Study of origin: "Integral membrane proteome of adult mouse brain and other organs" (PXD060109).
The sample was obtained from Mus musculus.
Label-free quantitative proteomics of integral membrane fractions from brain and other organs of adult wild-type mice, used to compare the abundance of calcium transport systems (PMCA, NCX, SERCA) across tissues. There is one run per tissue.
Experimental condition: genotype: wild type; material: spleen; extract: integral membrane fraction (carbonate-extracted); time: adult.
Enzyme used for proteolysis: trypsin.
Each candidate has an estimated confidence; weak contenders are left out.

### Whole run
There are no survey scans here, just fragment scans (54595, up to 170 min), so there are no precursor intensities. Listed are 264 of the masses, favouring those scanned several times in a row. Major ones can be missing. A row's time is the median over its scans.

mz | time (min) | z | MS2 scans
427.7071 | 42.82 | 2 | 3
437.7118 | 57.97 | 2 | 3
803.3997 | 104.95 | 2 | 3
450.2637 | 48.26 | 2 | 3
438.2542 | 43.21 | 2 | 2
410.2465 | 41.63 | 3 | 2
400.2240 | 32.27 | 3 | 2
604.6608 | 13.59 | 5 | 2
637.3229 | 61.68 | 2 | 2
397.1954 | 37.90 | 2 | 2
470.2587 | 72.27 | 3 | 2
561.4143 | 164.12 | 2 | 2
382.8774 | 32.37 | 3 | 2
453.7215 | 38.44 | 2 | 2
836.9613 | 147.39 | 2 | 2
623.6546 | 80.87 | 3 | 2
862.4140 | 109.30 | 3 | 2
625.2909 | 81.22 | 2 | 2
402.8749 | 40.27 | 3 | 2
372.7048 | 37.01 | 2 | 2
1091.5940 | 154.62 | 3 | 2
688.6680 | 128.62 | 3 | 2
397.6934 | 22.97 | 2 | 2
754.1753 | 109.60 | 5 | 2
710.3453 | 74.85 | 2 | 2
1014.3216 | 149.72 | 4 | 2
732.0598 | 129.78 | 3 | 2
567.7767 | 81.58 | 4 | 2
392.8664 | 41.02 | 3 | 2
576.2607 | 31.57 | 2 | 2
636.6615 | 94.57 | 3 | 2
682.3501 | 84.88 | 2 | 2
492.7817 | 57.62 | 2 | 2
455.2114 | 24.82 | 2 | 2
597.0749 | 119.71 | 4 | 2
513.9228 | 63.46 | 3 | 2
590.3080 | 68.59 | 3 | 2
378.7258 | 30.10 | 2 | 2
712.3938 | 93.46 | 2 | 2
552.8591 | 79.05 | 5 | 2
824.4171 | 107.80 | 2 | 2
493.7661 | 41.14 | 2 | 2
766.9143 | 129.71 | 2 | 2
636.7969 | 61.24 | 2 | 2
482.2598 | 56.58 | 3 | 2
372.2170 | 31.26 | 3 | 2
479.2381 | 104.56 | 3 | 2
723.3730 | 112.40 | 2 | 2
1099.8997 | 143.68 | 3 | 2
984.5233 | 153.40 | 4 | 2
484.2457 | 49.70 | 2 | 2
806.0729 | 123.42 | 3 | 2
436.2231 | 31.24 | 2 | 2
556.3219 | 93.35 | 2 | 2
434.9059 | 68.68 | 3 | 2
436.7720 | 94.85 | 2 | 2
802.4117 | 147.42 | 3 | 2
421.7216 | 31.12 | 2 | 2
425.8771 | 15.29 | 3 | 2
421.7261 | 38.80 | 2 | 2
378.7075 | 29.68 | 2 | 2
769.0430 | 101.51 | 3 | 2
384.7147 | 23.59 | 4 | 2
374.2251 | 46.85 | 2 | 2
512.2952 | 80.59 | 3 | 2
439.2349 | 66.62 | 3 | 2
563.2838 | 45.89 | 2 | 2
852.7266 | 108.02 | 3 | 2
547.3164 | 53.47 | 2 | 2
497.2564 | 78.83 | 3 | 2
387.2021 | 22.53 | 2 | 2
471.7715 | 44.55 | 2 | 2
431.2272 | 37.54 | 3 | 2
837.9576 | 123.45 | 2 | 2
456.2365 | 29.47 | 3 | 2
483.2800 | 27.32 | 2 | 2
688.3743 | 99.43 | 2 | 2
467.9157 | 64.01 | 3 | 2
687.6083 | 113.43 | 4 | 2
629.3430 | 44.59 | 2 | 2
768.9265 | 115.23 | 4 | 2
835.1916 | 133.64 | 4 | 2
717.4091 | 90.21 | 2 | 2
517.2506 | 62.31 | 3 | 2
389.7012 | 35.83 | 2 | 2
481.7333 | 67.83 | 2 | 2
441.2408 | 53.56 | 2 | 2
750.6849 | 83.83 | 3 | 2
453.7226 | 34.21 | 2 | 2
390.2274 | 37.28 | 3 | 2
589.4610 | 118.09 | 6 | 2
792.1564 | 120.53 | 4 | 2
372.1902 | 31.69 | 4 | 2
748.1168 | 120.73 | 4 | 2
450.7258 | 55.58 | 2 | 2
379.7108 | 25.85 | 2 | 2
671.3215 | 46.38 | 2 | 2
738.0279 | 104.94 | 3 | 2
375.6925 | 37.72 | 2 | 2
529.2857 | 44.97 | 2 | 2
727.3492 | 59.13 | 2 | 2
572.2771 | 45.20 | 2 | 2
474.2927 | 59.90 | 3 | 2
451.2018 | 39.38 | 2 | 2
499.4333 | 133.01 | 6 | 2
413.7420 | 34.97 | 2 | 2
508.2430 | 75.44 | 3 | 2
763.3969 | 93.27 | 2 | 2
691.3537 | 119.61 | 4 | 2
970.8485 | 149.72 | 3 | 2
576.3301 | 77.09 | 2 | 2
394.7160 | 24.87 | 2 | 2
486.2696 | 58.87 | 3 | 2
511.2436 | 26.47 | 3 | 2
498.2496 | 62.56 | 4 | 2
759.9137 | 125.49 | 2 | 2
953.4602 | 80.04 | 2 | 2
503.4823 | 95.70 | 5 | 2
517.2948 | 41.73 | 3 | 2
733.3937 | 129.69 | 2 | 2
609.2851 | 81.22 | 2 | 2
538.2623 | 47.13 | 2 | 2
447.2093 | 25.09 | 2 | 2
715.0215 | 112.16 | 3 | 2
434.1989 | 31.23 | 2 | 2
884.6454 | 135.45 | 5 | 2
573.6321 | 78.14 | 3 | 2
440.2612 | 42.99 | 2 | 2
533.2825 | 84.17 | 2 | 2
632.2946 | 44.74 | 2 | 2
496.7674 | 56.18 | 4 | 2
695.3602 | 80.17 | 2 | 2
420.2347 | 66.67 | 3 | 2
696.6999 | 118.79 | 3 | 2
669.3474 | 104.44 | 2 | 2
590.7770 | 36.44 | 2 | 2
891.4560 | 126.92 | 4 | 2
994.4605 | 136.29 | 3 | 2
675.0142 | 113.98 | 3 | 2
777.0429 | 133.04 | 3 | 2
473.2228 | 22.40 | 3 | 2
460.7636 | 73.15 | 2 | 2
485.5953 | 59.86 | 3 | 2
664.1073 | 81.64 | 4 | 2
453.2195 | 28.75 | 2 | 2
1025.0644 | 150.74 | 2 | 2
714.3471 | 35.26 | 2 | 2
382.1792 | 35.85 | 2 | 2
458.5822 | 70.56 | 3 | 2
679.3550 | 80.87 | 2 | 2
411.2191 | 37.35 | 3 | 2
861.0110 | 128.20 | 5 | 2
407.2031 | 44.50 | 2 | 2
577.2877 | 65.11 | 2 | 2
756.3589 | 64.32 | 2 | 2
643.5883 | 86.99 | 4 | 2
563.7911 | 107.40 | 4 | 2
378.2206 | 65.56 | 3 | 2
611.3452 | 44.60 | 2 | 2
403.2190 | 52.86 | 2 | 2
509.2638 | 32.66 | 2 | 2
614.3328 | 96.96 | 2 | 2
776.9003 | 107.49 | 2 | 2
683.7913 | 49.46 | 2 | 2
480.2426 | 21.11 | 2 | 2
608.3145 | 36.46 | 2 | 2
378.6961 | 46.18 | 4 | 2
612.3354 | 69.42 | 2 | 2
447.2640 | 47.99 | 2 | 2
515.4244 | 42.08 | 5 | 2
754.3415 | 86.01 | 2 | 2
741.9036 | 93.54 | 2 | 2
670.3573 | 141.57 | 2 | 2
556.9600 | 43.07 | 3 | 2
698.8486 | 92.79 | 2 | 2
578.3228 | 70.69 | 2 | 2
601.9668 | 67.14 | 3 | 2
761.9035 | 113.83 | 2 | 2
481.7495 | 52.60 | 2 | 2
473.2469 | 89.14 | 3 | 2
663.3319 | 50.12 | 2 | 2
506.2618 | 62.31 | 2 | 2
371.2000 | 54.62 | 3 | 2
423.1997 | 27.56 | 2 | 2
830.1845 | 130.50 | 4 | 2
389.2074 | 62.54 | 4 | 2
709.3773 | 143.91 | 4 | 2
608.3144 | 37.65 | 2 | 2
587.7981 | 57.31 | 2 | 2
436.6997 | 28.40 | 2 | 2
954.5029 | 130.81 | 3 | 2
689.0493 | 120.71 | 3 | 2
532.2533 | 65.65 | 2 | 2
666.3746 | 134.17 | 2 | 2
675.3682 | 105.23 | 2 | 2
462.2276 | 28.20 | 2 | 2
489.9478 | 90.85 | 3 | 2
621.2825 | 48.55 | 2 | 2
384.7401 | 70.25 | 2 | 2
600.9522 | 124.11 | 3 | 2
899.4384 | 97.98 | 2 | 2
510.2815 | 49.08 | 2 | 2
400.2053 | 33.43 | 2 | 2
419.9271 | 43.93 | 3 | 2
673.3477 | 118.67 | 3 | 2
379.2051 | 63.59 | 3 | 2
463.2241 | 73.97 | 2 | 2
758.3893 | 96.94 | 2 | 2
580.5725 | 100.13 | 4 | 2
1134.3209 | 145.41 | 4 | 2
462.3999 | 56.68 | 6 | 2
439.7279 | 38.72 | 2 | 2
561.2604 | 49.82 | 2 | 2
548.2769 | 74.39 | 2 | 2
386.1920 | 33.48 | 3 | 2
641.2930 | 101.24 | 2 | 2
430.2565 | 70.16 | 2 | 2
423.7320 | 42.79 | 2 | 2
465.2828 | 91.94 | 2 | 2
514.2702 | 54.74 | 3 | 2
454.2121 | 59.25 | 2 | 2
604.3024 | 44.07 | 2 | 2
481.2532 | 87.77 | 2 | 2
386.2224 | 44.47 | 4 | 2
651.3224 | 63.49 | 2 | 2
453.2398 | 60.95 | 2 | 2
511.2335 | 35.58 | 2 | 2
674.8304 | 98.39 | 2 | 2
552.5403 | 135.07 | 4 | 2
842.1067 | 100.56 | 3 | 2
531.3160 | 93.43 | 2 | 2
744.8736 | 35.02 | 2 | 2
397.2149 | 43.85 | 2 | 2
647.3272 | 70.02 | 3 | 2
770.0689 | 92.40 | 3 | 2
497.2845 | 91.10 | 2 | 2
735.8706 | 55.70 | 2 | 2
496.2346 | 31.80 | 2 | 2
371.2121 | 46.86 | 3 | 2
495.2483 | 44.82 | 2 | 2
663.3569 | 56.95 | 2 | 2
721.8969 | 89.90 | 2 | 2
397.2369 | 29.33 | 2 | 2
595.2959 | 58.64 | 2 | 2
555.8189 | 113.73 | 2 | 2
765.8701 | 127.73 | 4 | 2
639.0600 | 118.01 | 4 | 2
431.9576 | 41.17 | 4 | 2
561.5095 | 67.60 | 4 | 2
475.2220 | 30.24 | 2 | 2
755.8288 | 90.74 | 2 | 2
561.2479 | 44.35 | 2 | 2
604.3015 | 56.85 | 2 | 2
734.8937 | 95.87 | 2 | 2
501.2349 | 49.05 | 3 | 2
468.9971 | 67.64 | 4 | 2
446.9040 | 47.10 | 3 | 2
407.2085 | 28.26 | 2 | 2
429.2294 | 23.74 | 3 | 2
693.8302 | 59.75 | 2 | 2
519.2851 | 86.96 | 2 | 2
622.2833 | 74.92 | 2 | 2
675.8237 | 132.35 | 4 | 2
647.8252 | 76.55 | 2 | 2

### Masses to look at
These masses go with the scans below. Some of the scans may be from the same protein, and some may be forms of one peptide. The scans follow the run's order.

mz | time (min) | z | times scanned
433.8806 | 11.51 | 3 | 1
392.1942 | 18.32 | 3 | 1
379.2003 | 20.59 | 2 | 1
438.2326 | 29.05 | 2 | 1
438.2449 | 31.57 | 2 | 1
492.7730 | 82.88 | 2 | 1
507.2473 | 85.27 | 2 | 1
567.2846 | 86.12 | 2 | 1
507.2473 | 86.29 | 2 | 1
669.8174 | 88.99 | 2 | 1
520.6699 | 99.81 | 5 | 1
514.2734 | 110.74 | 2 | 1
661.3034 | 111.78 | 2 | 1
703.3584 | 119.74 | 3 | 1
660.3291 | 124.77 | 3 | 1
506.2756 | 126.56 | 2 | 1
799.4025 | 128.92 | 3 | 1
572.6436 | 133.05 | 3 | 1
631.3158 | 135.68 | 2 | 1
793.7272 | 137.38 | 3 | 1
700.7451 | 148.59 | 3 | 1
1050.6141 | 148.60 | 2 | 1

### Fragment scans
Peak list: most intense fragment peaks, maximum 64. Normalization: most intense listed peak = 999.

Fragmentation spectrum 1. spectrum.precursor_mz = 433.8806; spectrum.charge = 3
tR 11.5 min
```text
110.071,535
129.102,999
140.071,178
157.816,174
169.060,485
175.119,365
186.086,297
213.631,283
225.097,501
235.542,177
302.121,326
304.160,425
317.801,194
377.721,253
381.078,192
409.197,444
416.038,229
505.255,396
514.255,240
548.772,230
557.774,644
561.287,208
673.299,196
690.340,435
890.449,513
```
Annotated peaks: 110.07: imm(H), 169.06: b2-NH3, 175.12: y1, 186.09: b2, 225.10: internal-SH, 304.16: y2, 505.26: y8-H2O++, 514.26: y8++, 548.77: y9-H2O++, 557.77: y9++, 561.29: y4, 673.30: y5-NH3, 690.34: y5, 890.45: y7
Putative peptide: GQSHTVEKEER
Probability: 0.99
Other possibilities: nothing close
Protein: Protein KHNYN (Khnyn, Q80U38)

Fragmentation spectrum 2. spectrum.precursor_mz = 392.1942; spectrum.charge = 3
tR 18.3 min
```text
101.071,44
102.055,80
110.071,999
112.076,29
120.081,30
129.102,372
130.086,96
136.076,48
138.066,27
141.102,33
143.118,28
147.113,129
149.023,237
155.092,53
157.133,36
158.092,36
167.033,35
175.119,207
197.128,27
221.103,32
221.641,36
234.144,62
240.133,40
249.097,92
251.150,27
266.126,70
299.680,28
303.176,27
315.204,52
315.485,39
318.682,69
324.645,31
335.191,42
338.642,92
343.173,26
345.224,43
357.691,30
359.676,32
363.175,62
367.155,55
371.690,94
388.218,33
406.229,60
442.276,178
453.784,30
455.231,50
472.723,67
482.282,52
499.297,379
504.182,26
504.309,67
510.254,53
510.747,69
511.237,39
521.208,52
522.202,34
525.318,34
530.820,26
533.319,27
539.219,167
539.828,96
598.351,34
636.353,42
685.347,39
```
Annotated peaks: 101.07: imm(Q), 102.06: imm(E), 110.07: imm(H), 158.09: y1-NH3, 175.12: y1, 221.64: y4++, 249.10: b2-NH3, 266.13: b2, 318.68: y6++, 338.64: b6++, 345.22: y3, 367.16: b7++, 442.28: y4, 455.23: y9++, 499.30: y5, 510.25: y10-H2O++, 510.75: y10-NH3++, 521.21: b5-H2O, 539.22: b5, 636.35: y6
Putative peptide: HQGSEHGPGLR
Probability: 0.99
Other possibilities: nothing close
Protein: Tumor necrosis factor receptor superfamily member 13B (Tnfrsf13b, Q9ET35)

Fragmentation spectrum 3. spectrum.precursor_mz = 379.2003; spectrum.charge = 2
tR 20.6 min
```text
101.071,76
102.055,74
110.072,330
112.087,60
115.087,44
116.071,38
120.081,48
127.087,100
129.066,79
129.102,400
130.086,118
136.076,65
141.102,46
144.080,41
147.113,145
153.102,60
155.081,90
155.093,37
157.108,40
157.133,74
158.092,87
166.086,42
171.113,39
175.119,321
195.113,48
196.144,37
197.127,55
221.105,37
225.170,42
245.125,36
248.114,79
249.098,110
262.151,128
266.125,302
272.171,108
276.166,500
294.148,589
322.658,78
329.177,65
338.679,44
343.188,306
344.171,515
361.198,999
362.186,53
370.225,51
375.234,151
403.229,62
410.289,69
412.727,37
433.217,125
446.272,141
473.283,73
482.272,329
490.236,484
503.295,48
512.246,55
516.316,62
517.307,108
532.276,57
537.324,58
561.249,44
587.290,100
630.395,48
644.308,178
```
Annotated peaks: 112.09: imm(R-NH3), 153.10: b2-H2O, 157.11: y1-H2O, 158.09: y1-NH3, 171.11: b2, 175.12: y1, 245.13: y2-NH3, 262.15: y2, 294.15: y7++, 322.66: y8++, 433.22: y5, 490.24: y6, 587.29: y7, 644.31: y8
Putative peptide: LGPGGGGSR
Probability: 0.99
Other possibilities: nothing close
Protein: Transmembrane protein 11, mitochondrial (Tmem11, Q8BK08)

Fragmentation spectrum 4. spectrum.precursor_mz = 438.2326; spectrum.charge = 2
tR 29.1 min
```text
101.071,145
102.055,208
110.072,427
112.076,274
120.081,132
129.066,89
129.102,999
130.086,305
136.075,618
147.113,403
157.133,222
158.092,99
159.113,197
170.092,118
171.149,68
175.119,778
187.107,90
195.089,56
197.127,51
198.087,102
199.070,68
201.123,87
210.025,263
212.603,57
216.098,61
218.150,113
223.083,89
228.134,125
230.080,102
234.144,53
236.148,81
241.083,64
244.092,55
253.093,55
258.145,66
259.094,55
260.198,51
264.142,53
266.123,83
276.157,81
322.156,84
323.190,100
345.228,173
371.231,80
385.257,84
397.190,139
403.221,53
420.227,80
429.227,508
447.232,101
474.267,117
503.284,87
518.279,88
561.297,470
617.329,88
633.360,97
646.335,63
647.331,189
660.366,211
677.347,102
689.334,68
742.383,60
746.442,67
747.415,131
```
Annotated peaks: 101.07: a1, 102.06: imm(E), 158.09: y1-NH3, 175.12: y1, 198.09: b2-H2O, 199.07: b2-NH3, 216.10: b2, 345.23: y3, 429.23: precursor-H2O++, 474.27: y4, 561.30: y5, 660.37: y6
Putative peptide: QSVSEAVR
Probability: 0.85
Other possibilities: none of these - 0.15
Protein: Dedicator of cytokinesis protein 11 (Dock11, A2AF47)

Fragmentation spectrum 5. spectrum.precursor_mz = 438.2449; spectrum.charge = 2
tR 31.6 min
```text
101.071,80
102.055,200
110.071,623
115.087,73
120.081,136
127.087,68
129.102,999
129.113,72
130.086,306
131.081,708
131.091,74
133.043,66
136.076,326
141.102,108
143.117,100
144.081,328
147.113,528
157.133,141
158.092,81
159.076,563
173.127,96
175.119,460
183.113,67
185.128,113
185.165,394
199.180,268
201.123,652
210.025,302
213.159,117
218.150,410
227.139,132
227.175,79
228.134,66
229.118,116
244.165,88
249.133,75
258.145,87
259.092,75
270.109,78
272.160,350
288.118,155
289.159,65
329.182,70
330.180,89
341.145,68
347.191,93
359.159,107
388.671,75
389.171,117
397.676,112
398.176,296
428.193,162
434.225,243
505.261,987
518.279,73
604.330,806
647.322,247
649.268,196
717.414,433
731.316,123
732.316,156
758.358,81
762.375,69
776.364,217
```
Annotated peaks: 102.06: imm(E), 129.10: y1-H2O, 130.09: y1-NH3, 131.08: a2, 131.09: y1-NH3 13C, 147.11: y1, 157.13: internal-AL-CO, 159.08: b2, 185.13: internal-AL, 185.17: internal-LV-CO, 201.12: y2-NH3, 213.16: internal-LV, 218.15: y2, 244.17: a3, 258.15: internal-VAS, 270.11: internal-ASE-H2O, 272.16: b3, 288.12: internal-ASE, 329.18: y3-H2O, 347.19: y3, 434.23: y4, 505.26: y5, 604.33: y6, 717.41: y7
Putative peptide: SALVASEAK
Probability: 0.99
Other possibilities: nothing close
Protein: GIT ArfGAP 2 (Git2, E9PVA6)

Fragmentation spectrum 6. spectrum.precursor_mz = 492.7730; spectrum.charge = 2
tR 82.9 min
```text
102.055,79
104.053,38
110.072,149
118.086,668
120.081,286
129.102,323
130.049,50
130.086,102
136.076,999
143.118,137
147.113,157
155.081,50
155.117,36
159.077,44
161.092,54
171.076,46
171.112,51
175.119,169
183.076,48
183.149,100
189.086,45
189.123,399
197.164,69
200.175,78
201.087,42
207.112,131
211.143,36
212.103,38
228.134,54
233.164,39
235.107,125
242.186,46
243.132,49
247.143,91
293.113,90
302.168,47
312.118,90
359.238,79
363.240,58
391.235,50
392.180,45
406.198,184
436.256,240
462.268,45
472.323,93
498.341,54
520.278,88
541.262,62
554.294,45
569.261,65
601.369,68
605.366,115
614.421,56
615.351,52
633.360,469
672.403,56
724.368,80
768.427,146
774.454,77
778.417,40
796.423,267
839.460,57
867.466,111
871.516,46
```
Annotated peaks: 102.06: imm(E), 118.09: y1, 136.08: imm(Y), 171.11: y2-H2O, 189.12: y2, 200.18: a2, 207.11: internal-YA-CO, 211.14: b2-NH3, 235.11: internal-YA, 243.13: internal-EL, 293.11: internal-YE, 363.24: a3, 391.24: b3, 392.18: internal-VYE, 406.20: internal-YEL, 520.28: b4, 569.26: internal-YELY, 605.37: a5, 615.35: b5-H2O, 633.36: b5, 768.43: a6, 778.42: b6-H2O, 796.42: b6, 867.47: b7
Putative peptide: KVYELYAV
Probability: 0.99
Other possibilities: nothing close
Protein: Transmembrane protein 11, mitochondrial (Tmem11, Q8BK08)

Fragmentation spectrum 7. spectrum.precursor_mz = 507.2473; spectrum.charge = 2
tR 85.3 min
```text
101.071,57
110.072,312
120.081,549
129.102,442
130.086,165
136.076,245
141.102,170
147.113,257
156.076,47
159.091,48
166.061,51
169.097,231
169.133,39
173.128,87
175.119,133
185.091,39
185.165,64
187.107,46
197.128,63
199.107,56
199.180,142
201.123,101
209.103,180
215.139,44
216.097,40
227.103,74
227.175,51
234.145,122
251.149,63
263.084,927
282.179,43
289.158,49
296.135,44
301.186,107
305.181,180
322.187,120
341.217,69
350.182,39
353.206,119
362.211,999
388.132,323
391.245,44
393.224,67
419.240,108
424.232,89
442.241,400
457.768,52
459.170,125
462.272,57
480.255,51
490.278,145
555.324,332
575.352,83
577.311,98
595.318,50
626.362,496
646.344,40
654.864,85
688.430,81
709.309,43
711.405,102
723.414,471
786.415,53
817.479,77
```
Annotated peaks: 110.07: imm(H), 120.08: imm(F), 129.10: y1-H2O, 130.09: y1-NH3, 141.10: internal-PA-CO, 147.11: y1, 169.10: internal-PA, 209.10: internal-HA, 234.15: y2, 251.15: internal-IH, 263.08: a2, 282.18: internal-PAI, 296.14: internal-HAS, 305.18: y3, 322.19: internal-AIH, 353.21: y7-H2O++, 362.21: y7++, 388.13: b3, 393.22: internal-AIHA, 419.24: internal-PAIH, 424.23: y4-H2O, 442.24: y4, 459.17: b4, 490.28: internal-PAIHA, 555.32: y5, 577.31: internal-PAIHAS, 626.36: y6, 709.31: b6, 723.41: y7
Putative peptide: C(pyrocam)FPAIHASK
Probability: 0.75
Other possibilities: none of these - 0.25
Protein: Choline transporter-like protein 2 (Slc44a2, Q8BY89), if the peptide is right

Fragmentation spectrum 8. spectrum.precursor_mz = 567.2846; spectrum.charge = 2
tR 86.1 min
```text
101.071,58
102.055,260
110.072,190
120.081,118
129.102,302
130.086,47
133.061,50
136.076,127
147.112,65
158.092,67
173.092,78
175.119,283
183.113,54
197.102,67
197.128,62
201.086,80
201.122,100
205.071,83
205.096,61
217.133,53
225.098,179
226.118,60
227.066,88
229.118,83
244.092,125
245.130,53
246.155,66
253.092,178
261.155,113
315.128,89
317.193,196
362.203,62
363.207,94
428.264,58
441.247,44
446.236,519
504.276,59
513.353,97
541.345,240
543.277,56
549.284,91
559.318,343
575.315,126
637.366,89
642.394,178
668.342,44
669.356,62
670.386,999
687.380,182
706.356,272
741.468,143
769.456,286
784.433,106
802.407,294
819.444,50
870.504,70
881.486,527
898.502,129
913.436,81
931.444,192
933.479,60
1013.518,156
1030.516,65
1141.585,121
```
Annotated peaks: 102.06: imm(E), 158.09: y1-NH3, 173.09: a2, 175.12: y1, 201.09: b2, 315.13: b3, 504.28: y4, 575.32: y5, 706.36: y6, 802.41: y7-NH3, 819.44: y7, 933.48: y8
Putative peptide: AENIMASLER
Probability: 0.99
Other possibilities: nothing close
Protein: Dedicator of cytokinesis protein 11 (Dock11, A2AF47)

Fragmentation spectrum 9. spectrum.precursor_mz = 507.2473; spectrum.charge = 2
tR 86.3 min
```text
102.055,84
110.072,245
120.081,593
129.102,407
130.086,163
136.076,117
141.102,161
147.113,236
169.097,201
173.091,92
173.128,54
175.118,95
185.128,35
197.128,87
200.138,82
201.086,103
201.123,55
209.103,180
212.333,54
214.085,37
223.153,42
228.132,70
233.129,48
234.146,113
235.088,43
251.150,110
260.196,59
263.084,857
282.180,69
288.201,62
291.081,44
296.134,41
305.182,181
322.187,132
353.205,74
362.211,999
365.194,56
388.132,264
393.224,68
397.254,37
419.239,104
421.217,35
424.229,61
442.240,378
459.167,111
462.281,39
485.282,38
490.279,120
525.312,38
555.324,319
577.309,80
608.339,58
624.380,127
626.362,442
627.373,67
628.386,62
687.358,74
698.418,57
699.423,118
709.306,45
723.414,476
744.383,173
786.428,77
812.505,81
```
Annotated peaks: 110.07: imm(H), 120.08: imm(F), 129.10: y1-H2O, 130.09: y1-NH3, 141.10: internal-PA-CO, 147.11: y1, 169.10: internal-PA, 185.13: internal-AI, 209.10: internal-HA, 223.15: internal-IH-CO, 234.15: y2, 251.15: internal-IH, 263.08: a2, 282.18: internal-PAI, 291.08: b2, 296.13: internal-HAS, 305.18: y3, 322.19: internal-AIH, 353.21: y7-H2O++, 362.21: y7++, 388.13: b3, 393.22: internal-AIHA, 419.24: internal-PAIH, 424.23: y4-H2O, 442.24: y4, 459.17: b4, 490.28: internal-PAIHA, 555.32: y5, 577.31: internal-PAIHAS, 626.36: y6, 709.31: b6, 723.41: y7
Putative peptide: C(pyrocam)FPAIHASK
Probability: 0.75
Other possibilities: none of these - 0.25
Protein: Choline transporter-like protein 2 (Slc44a2, Q8BY89), if the peptide is right

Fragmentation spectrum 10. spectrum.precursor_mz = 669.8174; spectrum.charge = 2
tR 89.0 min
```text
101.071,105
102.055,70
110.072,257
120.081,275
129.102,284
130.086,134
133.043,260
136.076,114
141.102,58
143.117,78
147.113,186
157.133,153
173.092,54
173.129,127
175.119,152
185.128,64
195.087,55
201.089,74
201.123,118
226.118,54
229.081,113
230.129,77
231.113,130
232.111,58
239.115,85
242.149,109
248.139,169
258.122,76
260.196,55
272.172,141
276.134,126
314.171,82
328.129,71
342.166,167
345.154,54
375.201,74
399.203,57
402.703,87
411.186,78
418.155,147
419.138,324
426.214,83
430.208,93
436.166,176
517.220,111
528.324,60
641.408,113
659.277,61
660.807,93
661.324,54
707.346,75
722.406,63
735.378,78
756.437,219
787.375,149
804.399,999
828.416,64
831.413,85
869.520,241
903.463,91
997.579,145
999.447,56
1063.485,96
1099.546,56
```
Annotated peaks: 101.07: a1, 120.08: imm(F), 129.10: y1-H2O, 130.09: y1-NH3, 133.04: imm(C(cam)), 147.11: y1, 248.14: a2, 258.12: b2-H2O, 276.13: b2, 375.20: y3, 402.70: y7++, 418.16: b3-H2O, 419.14: b3-NH3, 430.21: internal-PGFQ, 436.17: b3, 517.22: b4-H2O, 660.81: precursor-H2O++, 707.35: y6, 787.38: y7-NH3, 804.40: y7, 903.46: y8
Putative peptide: QFC(cam)VPGFQNNK
Probability: 0.99
Other possibilities: nothing close
Protein: Choline transporter-like protein 2 (Slc44a2, Q8BY89)

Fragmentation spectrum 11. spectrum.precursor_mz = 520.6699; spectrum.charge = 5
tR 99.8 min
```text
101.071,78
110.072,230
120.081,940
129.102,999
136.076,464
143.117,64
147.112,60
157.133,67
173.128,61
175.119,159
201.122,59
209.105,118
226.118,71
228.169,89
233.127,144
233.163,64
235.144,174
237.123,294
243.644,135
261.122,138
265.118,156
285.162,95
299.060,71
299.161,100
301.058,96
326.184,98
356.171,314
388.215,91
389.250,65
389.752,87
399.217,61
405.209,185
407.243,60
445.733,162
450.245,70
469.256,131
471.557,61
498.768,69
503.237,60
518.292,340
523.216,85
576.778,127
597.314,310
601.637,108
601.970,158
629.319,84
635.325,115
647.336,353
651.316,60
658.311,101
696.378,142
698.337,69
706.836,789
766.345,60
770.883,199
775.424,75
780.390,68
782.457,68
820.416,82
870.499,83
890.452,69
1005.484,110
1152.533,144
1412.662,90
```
Annotated peaks: 101.07: imm(Q), 110.07: imm(H), 120.08: imm(F), 136.08: imm(Y), 173.13: internal-VT-CO, 175.12: y1, 201.12: internal-VT, 209.11: internal-AH, 228.17: internal-VK, 233.13: internal-PY-CO, 237.12: internal-TY-CO, 261.12: internal-PY, 265.12: internal-TY, 299.16: b5++, 356.17: b3, 388.22: y6++, 399.22: b7++, 405.21: y3, 445.73: y7++, 450.25: internal-AHIQ, 469.26: b4, 471.56: y11+++, 503.24: y8++, 518.29: y4, 523.22: internal-PYFD, 576.78: y9++, 597.31: b5, 601.64: y14+++, 601.97: y14+++ 13C, 629.32: y5-H2O, 635.33: y15+++, 647.34: y5, 658.31: y10++, 696.38: b6, 706.84: y11++, 770.88: y12++, 775.42: y6, 780.39: b7-NH3, 820.42: y13++, 890.45: y7, 1005.48: y8, 1152.53: y9, 1412.66: y11
Putative peptide: FAHIQVTYVKPYFDDKELTER
Probability: 0.99
Other possibilities: nothing close
Protein: Dedicator of cytokinesis protein 11 (Dock11, A2AF47)

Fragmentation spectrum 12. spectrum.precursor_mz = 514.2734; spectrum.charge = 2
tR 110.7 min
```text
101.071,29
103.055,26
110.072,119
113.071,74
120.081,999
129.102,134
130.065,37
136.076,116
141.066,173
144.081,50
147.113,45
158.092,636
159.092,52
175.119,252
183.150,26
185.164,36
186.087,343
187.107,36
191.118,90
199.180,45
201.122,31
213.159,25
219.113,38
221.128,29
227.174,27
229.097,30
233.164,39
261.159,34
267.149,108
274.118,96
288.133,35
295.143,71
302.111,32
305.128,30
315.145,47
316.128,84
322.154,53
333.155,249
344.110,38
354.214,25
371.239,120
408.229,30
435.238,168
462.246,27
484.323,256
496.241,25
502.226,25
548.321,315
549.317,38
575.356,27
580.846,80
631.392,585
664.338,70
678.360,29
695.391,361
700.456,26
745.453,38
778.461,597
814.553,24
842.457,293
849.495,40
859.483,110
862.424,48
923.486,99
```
Annotated peaks: 120.08: imm(F), 158.09: a2, 175.12: y1, 186.09: b2, 191.12: internal-AF-CO, 199.18: internal-LL-CO, 219.11: internal-AF, 227.17: internal-LL, 233.16: internal-FL-CO, 261.16: internal-FL, 267.15: internal-FF-CO, 295.14: internal-FF, 305.13: y2-NH3, 315.15: b3-H2O, 316.13: b3-NH3, 322.15: y2, 333.16: b3, 371.24: y3-CH4SO, 408.23: internal-FFL, 435.24: y3, 484.32: y4-CH4SO, 548.32: y4, 631.39: y5-CH4SO, 678.36: y5-NH3, 695.39: y5, 778.46: y6-CH4SO, 842.46: y6, 849.50: y7-CH4SO
Putative peptide: NAFFLLM(ox)R
Probability: 0.99
Other possibilities: nothing close
Protein: Choline transporter-like protein 2 (Slc44a2, Q8BY89)

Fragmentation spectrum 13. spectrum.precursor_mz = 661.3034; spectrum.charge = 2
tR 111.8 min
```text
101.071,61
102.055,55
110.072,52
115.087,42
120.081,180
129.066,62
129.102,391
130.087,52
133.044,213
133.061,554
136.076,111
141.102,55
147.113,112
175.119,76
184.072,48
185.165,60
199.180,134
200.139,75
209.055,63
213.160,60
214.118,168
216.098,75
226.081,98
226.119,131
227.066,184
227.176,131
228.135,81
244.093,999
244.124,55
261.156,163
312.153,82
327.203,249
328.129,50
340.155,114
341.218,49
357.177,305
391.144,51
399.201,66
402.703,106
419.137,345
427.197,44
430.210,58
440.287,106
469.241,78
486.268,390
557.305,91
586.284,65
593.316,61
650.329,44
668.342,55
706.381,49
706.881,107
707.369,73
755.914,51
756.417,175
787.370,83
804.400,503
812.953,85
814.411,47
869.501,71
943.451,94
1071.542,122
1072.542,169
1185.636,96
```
Compared with scan 10, the neutral mass is about 17.03 Da lighter. The peaks in common include that scan's y1, y7 and y7++. Moved by the same mass: that scan's b3 to 419.14.
Annotated peaks: 101.07: imm(Q), 120.08: imm(F), 129.10: y1-H2O, 130.09: y1-NH3, 133.04: imm(C(cam)), 147.11: y1, 261.16: y2, 391.14: a3, 402.70: y7++, 419.14: b3, 650.33: y5, 787.37: y7-NH3, 804.40: y7
Putative peptide: (pyro)-QFC(cam)VPGFQNNK
Probability: 0.99
Other possibilities: nothing close
Protein: Choline transporter-like protein 2 (Slc44a2, Q8BY89)

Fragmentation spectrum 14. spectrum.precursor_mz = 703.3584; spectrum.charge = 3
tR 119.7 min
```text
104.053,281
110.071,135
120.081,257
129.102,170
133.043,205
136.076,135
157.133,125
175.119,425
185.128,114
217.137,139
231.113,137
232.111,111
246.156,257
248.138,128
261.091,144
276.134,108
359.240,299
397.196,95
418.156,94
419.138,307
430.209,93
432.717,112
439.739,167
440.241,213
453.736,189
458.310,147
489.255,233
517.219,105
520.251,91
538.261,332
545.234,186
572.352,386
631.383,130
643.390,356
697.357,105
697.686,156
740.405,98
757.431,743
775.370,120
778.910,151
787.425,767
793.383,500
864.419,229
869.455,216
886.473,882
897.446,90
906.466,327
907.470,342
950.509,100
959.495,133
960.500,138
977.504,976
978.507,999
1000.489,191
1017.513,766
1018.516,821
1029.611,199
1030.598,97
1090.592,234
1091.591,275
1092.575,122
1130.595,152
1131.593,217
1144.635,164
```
Annotated peaks: 120.08: imm(F), 133.04: imm(C(cam)), 175.12: y1, 248.14: a2, 276.13: b2, 418.16: b3-H2O, 419.14: b3-NH3, 517.22: b4-H2O, 631.38: y5, 697.36: precursor-H2O+++, 697.69: precursor-NH3+++, 778.91: y14-NH3++, 787.43: y14++, 1029.61: y9, 1144.64: y10
Putative peptide: QFC(cam)VPGFQN(deam)NKGVTEILR
Probability: 0.35
Other possibilities: QFC(cam)VPGFQNN(deam)KGVTEILR - 0.20; none of these - 0.45
Protein: Choline transporter-like protein 2 (Slc44a2, Q8BY89), if the peptide is right

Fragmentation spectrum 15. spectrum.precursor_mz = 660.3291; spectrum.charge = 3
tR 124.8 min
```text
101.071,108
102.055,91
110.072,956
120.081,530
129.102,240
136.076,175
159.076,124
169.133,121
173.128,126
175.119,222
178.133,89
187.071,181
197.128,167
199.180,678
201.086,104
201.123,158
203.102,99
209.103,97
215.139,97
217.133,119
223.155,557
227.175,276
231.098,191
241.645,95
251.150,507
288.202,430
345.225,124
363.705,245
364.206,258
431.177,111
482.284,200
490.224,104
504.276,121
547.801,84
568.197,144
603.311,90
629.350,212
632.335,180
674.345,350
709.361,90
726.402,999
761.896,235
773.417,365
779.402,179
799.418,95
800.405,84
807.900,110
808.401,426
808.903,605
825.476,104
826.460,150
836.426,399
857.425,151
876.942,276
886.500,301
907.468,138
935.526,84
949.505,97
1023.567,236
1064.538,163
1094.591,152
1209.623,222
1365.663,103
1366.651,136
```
Annotated peaks: 101.07: imm(Q), 102.06: imm(E), 120.08: imm(F), 159.08: a2, 175.12: y1, 187.07: b2, 288.20: y2, 504.28: y4, 632.34: y5, 779.40: y6, 836.43: y7, 949.51: y8, 1064.54: y9
Putative peptide: GEAGSDVSLVDLGFQTDLR
Probability: 0.99
Other possibilities: nothing close
Protein: Choline transporter-like protein 2 (Slc44a2, Q8BY89)
Looks chimeric with: HISC(cam)PLLILHAEDDPVVPFHLGR [z=4] - 251.15: b2, 345.23: y3, 482.28: y4, 629.35: y5, 726.40: y6, 825.48: y7

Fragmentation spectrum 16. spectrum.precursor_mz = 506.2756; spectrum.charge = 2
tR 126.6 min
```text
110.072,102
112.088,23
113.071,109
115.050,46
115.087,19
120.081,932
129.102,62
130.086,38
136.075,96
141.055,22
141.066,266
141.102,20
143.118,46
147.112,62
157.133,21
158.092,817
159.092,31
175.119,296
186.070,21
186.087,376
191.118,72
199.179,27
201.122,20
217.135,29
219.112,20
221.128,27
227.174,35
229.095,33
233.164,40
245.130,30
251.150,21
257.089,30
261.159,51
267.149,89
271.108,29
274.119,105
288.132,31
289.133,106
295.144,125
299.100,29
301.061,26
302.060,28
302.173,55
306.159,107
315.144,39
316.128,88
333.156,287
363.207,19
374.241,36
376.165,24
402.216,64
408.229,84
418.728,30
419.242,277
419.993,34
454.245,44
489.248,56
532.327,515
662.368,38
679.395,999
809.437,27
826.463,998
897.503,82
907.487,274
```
Compared with scan 12, the neutral mass is about 16.00 Da lighter. Shared peaks include scan 12's b2, b3 and y1. Moved by the same mass: scan 12's y2 to 306.16, y3 to 419.24, y4 to 532.33, y5 to 679.40, y6 to 826.46.
Annotated peaks: 112.09: imm(R-NH3), 120.08: imm(F), 158.09: a2, 175.12: y1, 186.09: b2, 191.12: internal-AF-CO, 199.18: internal-LL-CO, 217.14: internal-LM-CO, 219.11: internal-AF, 227.17: internal-LL, 233.16: internal-FL-CO, 245.13: internal-LM, 261.16: internal-FL, 267.15: internal-FF-CO, 289.13: y2-NH3, 295.14: internal-FF, 306.16: y2, 315.14: b3-H2O, 316.13: b3-NH3, 333.16: b3, 374.24: internal-FLL, 402.22: y3-NH3, 408.23: internal-FFL, 419.24: y3, 532.33: y4, 662.37: y5-NH3, 679.40: y5, 809.44: y6-NH3, 826.46: y6, 897.50: y7
Putative peptide: NAFFLLMR
Probability: 0.99
Other possibilities: nothing close
Protein: Choline transporter-like protein 2 (Slc44a2, Q8BY89)

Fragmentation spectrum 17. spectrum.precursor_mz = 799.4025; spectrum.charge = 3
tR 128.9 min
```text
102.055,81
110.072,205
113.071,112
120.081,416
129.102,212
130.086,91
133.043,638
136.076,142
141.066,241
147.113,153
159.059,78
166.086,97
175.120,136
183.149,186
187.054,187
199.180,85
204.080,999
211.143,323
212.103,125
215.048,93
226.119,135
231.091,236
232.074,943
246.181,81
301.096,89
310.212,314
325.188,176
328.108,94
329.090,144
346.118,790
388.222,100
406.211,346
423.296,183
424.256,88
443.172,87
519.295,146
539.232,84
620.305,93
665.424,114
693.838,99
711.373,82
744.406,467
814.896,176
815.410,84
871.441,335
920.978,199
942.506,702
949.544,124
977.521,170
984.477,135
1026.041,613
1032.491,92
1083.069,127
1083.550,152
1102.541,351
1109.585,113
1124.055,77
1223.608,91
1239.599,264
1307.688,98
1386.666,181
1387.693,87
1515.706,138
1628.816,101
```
Annotated peaks: 102.06: imm(E), 110.07: imm(H), 120.08: imm(F), 129.10: y1-H2O, 130.09: y1-NH3, 133.04: a1, 147.11: y1, 183.15: internal-PL-CO, 204.08: a2, 211.14: internal-PL, 212.10: internal-NP, 226.12: internal-PQ, 232.07: b2, 246.18: y2, 310.21: internal-PLV, 325.19: internal-NPL, 328.11: b3-H2O, 329.09: b3-NH3, 346.12: b3, 406.21: y3, 423.30: internal-PLVL, 424.26: internal-NPLV, 443.17: b4, 519.30: y4, 539.23: b5-NH3, 620.31: y10++, 665.42: internal-PLVLLE, 693.84: y11++, 744.41: y6, 814.90: y13++, 871.44: y14++, 920.98: y15++, 942.51: y8, 977.52: y16++, 1026.04: y17++, 1083.07: y18++, 1102.54: y9, 1109.59: y19-H2O++, 1239.60: y10, 1386.67: y11, 1515.71: y12
Putative peptide: C(cam)ANPLVLLEFHC(cam)PTPQIC(cam)VK
Probability: 0.99
Other possibilities: nothing close
Protein: Choline transporter-like protein 2 (Slc44a2, Q8BY89)

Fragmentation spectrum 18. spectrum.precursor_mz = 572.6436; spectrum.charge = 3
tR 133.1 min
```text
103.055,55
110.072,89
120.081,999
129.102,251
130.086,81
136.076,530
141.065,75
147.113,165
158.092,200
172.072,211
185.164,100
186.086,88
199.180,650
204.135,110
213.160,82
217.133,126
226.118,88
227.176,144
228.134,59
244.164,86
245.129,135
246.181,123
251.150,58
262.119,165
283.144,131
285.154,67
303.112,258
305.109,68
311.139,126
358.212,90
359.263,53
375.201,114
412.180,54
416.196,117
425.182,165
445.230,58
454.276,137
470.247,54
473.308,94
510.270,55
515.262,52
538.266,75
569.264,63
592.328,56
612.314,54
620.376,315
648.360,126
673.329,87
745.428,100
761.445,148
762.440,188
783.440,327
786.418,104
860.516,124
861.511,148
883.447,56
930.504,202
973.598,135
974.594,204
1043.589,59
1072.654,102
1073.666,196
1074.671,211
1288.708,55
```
Annotated peaks: 120.08: imm(F), 129.10: y1-H2O, 130.09: y1-NH3, 136.08: imm(Y), 147.11: y1, 158.09: a2, 186.09: b2, 246.18: y2, 358.21: internal-PFL, 359.26: y3, 375.20: internal-FNI, 412.18: b4-NH3, 425.18: internal-YFN, 473.31: y4, 538.27: internal-YFNI, 620.38: y5, 673.33: b6, 783.44: y6, 786.42: b7, 930.50: y7, 1043.59: y8
Putative peptide: NADKPFLFYFNIVK
Probability: 0.99
Other possibilities: nothing close
Protein: Choline transporter-like protein 2 (Slc44a2, Q8BY89)
Looks chimeric with: LLGNMIVIVLGHHLGK [z=3] - 204.14: y2, 227.18: b2, 454.28: y4, 648.36: y6, 761.45: y7, 973.60: y9, 1072.65: y10

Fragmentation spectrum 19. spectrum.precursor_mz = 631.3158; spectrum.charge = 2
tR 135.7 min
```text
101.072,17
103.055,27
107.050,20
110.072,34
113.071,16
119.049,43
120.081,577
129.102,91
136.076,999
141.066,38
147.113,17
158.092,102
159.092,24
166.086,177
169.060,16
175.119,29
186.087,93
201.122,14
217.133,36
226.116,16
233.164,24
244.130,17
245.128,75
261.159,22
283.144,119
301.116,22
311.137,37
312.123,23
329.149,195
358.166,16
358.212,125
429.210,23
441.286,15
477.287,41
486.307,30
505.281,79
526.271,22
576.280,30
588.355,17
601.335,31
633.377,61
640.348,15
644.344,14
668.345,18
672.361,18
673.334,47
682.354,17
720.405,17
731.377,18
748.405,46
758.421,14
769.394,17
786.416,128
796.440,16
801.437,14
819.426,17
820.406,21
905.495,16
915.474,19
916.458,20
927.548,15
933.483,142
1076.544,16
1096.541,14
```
Relative to scan 18, this peptide measures about 454.29 Da lighter. The peaks in common include scan 18's b2, b6 and b7. Shifted by that mass: scan 18's y5 to 166.09 (y1 here), y6 to 329.15 (y2 here).
Annotated peaks: 120.08: imm(F), 136.08: imm(Y), 158.09: a2, 166.09: y1, 169.06: b2-NH3, 186.09: b2, 217.13: internal-PF-CO, 233.16: internal-FL-CO, 244.13: internal-DK, 245.13: internal-PF, 261.16: internal-FL, 301.12: b3, 311.14: y2-H2O, 329.15: y2, 358.21: internal-PFL, 429.21: b4, 486.31: internal-KPFL, 505.28: internal-PFLF, 668.35: internal-PFLFY, 673.33: b6, 758.42: a7, 769.39: b7-NH3, 786.42: b7, 915.47: b8-H2O, 916.46: b8-NH3, 933.48: b8, 1076.54: y8, 1096.54: b9
Putative peptide: NADKPFLFYF
Probability: 0.99
Other possibilities: nothing close
Protein: Choline transporter-like protein 2 (Slc44a2, Q8BY89)

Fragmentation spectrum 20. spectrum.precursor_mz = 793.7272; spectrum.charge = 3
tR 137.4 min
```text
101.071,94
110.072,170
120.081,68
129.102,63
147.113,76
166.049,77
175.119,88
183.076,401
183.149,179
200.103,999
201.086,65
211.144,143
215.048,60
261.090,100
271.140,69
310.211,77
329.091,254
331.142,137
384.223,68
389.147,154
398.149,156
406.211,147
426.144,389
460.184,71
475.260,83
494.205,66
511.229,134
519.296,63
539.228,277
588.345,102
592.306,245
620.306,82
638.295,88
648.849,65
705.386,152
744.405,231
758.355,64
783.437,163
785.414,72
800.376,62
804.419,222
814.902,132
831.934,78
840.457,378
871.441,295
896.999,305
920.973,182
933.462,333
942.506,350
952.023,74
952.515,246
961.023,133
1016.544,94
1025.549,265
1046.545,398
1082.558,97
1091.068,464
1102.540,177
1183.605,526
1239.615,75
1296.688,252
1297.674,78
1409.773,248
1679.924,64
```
Relative to scan 17, the neutral mass is about 17.03 Da lighter. The peaks in common include scan 17's y4, y6, y8, y9, y10++, y13++, y14++ and y15++. Moved by the same mass: that scan's b2 to 215.05, b3 to 329.09, b4 to 426.14.
Annotated peaks: 101.07: imm(Q), 110.07: imm(H), 120.08: imm(F), 129.10: y1-H2O, 147.11: y1, 215.05: b2, 310.21: internal-PLV, 329.09: b3, 398.15: a4, 406.21: y3, 426.14: b4, 511.23: a5, 519.30: y4, 539.23: b5, 620.31: y10++, 638.30: b6, 744.41: y6, 758.36: y12++, 814.90: y13++, 871.44: y14++, 920.97: y15++, 942.51: y8, 1102.54: y9
Putative peptide: C(pyrocam)ANPLVLLEFHC(cam)PTPQIC(cam)VK
Probability: 0.75
Other possibilities: none of these - 0.25
Protein: Choline transporter-like protein 2 (Slc44a2, Q8BY89), if the peptide is right

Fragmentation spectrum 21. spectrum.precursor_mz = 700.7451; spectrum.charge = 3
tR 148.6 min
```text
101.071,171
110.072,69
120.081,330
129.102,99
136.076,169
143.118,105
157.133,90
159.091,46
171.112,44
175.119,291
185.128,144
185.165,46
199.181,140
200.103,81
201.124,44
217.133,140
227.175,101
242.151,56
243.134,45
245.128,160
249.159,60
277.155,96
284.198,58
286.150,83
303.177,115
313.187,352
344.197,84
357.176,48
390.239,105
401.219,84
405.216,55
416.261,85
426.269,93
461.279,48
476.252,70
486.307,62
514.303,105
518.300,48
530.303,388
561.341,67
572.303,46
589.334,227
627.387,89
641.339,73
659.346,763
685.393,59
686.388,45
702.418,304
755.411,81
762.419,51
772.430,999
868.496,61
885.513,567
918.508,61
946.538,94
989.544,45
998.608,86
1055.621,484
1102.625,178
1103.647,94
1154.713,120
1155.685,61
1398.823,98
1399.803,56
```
Annotated peaks: 101.07: imm(Q), 120.08: imm(F), 136.08: imm(Y), 143.12: internal-GL-CO, 157.13: a2, 171.11: internal-GL, 175.12: y1, 185.13: b2, 199.18: internal-LL-CO, 200.10: internal-AQ, 217.13: internal-PF-CO, 227.18: internal-LL, 242.15: internal-QL, 243.13: internal-LE, 245.13: internal-PF, 249.16: internal-LY-CO, 277.16: internal-LY, 284.20: internal-GLL, 286.15: y2-NH3, 303.18: y2, 313.19: b3, 344.20: internal-PFV, 357.18: internal-LEN, 390.24: internal-LYL, 401.22: internal-PFVG, 416.26: y3, 426.27: b4, 476.25: internal-AQLY, 514.30: internal-PFVGL, 518.30: internal-QLYL, 530.30: y4, 561.34: a5, 572.30: b5-NH3, 589.33: b5, 627.39: internal-PFVGLL, 641.34: y5-H2O, 659.35: y5, 685.39: b6-NH3, 702.42: b6, 755.41: y6-NH3, 772.43: y6, 868.50: y7-NH3, 885.51: y7, 946.54: b8, 1055.62: y9, 1102.63: b10
Putative peptide: IAQLYLPFVGLLLENIQR
Probability: 0.99
Other possibilities: nothing close
Protein: Dedicator of cytokinesis protein 11 (Dock11, A2AF47)

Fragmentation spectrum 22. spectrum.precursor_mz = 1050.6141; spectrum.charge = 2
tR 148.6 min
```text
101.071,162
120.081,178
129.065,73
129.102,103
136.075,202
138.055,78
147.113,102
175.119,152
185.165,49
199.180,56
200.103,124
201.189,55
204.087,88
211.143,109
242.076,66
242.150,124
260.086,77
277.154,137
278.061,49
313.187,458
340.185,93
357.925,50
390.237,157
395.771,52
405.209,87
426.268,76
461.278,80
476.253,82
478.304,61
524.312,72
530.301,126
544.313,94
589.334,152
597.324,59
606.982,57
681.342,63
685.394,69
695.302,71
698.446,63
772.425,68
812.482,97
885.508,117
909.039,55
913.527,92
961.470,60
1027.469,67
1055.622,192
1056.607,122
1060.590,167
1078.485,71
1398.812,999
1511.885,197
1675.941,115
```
Same neutral mass as scan 21, at another charge and at about the same time. Shared peaks include that scan's b3, b4, b5, y1, y4, y6, y7 and y9.
Annotated peaks: 101.07: imm(Q), 120.08: imm(F), 136.08: imm(Y), 175.12: y1, 200.10: internal-AQ, 211.14: internal-LP, 242.15: internal-QL, 277.15: internal-LY, 313.19: b3, 390.24: internal-LYL, 405.21: internal-QLY, 426.27: b4, 530.30: y4, 589.33: b5, 685.39: b6-NH3, 772.43: y6, 885.51: y7, 1055.62: y9, 1398.81: y12, 1511.89: y13
Putative peptide: IAQLYLPFVGLLLENIQR
Probability: 0.99
Other possibilities: nothing close
Protein: Dedicator of cytokinesis protein 11 (Dock11, A2AF47)

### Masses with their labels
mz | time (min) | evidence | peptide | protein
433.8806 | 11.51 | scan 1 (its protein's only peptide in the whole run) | GQSHTVEKEER | Khnyn (rests on one peptide)
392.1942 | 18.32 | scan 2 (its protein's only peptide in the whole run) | HQGSEHGPGLR | Tnfrsf13b (rests on one peptide)
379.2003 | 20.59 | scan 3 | LGPGGGGSR | Tmem11
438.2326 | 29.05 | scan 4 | QSVSEAVR | Dock11
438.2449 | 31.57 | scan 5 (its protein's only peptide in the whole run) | SALVASEAK | Git2 (rests on one peptide)
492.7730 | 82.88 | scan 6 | KVYELYAV | Tmem11
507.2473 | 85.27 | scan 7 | C(pyrocam)FPAIHASK (uncertain) | Slc44a2, if the peptide is right
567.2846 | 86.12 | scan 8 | AENIMASLER | Dock11
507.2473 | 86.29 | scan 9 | C(pyrocam)FPAIHASK (uncertain) | Slc44a2, if the peptide is right
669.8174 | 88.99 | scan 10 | QFC(cam)VPGFQNNK | Slc44a2
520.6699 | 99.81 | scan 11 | FAHIQVTYVKPYFDDKELTER | Dock11
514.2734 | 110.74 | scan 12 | NAFFLLM(ox)R | Slc44a2
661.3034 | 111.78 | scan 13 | (pyro)-QFC(cam)VPGFQNNK | Slc44a2
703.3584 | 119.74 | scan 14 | QFC(cam)VPGFQN(deam)NKGVTEILR (only a guess) | Slc44a2, if the peptide is right
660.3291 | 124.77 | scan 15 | GEAGSDVSLVDLGFQTDLR | Slc44a2
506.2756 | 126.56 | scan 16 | NAFFLLMR | Slc44a2
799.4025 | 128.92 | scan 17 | C(cam)ANPLVLLEFHC(cam)PTPQIC(cam)VK | Slc44a2
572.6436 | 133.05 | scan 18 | NADKPFLFYFNIVK | Slc44a2
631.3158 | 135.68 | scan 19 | NADKPFLFYF | Slc44a2
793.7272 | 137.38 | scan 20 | C(pyrocam)ANPLVLLEFHC(cam)PTPQIC(cam)VK (uncertain) | Slc44a2, if the peptide is right
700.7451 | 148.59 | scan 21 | IAQLYLPFVGLLLENIQR | Dock11
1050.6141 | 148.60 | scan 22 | IAQLYLPFVGLLLENIQR | Dock11

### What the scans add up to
- Scans 3 and 6: 2 peptides of Transmembrane protein 11, mitochondrial (Tmem11, Q8BK08). These scans cover residues 9-17 and 183-190 of its 190 residues.
- Scans 4, 8, 11, 21 and 22: 4 peptides of Dedicator of cytokinesis protein 11 (Dock11, A2AF47). These scans cover residues 22-29, 300-309, 1163-1180 and 1830-1850 of its 2073 residues.
- Scans 10, 12, 13, 15, 16, 17, 18 and 19: 6 peptides of Choline transporter-like protein 2 (Slc44a2, Q8BY89). These scans cover residues 81-114, 137-147, 288-306 and 579-586 of its 706 residues. Scans 7, 9, 14 and 20 may belong here too.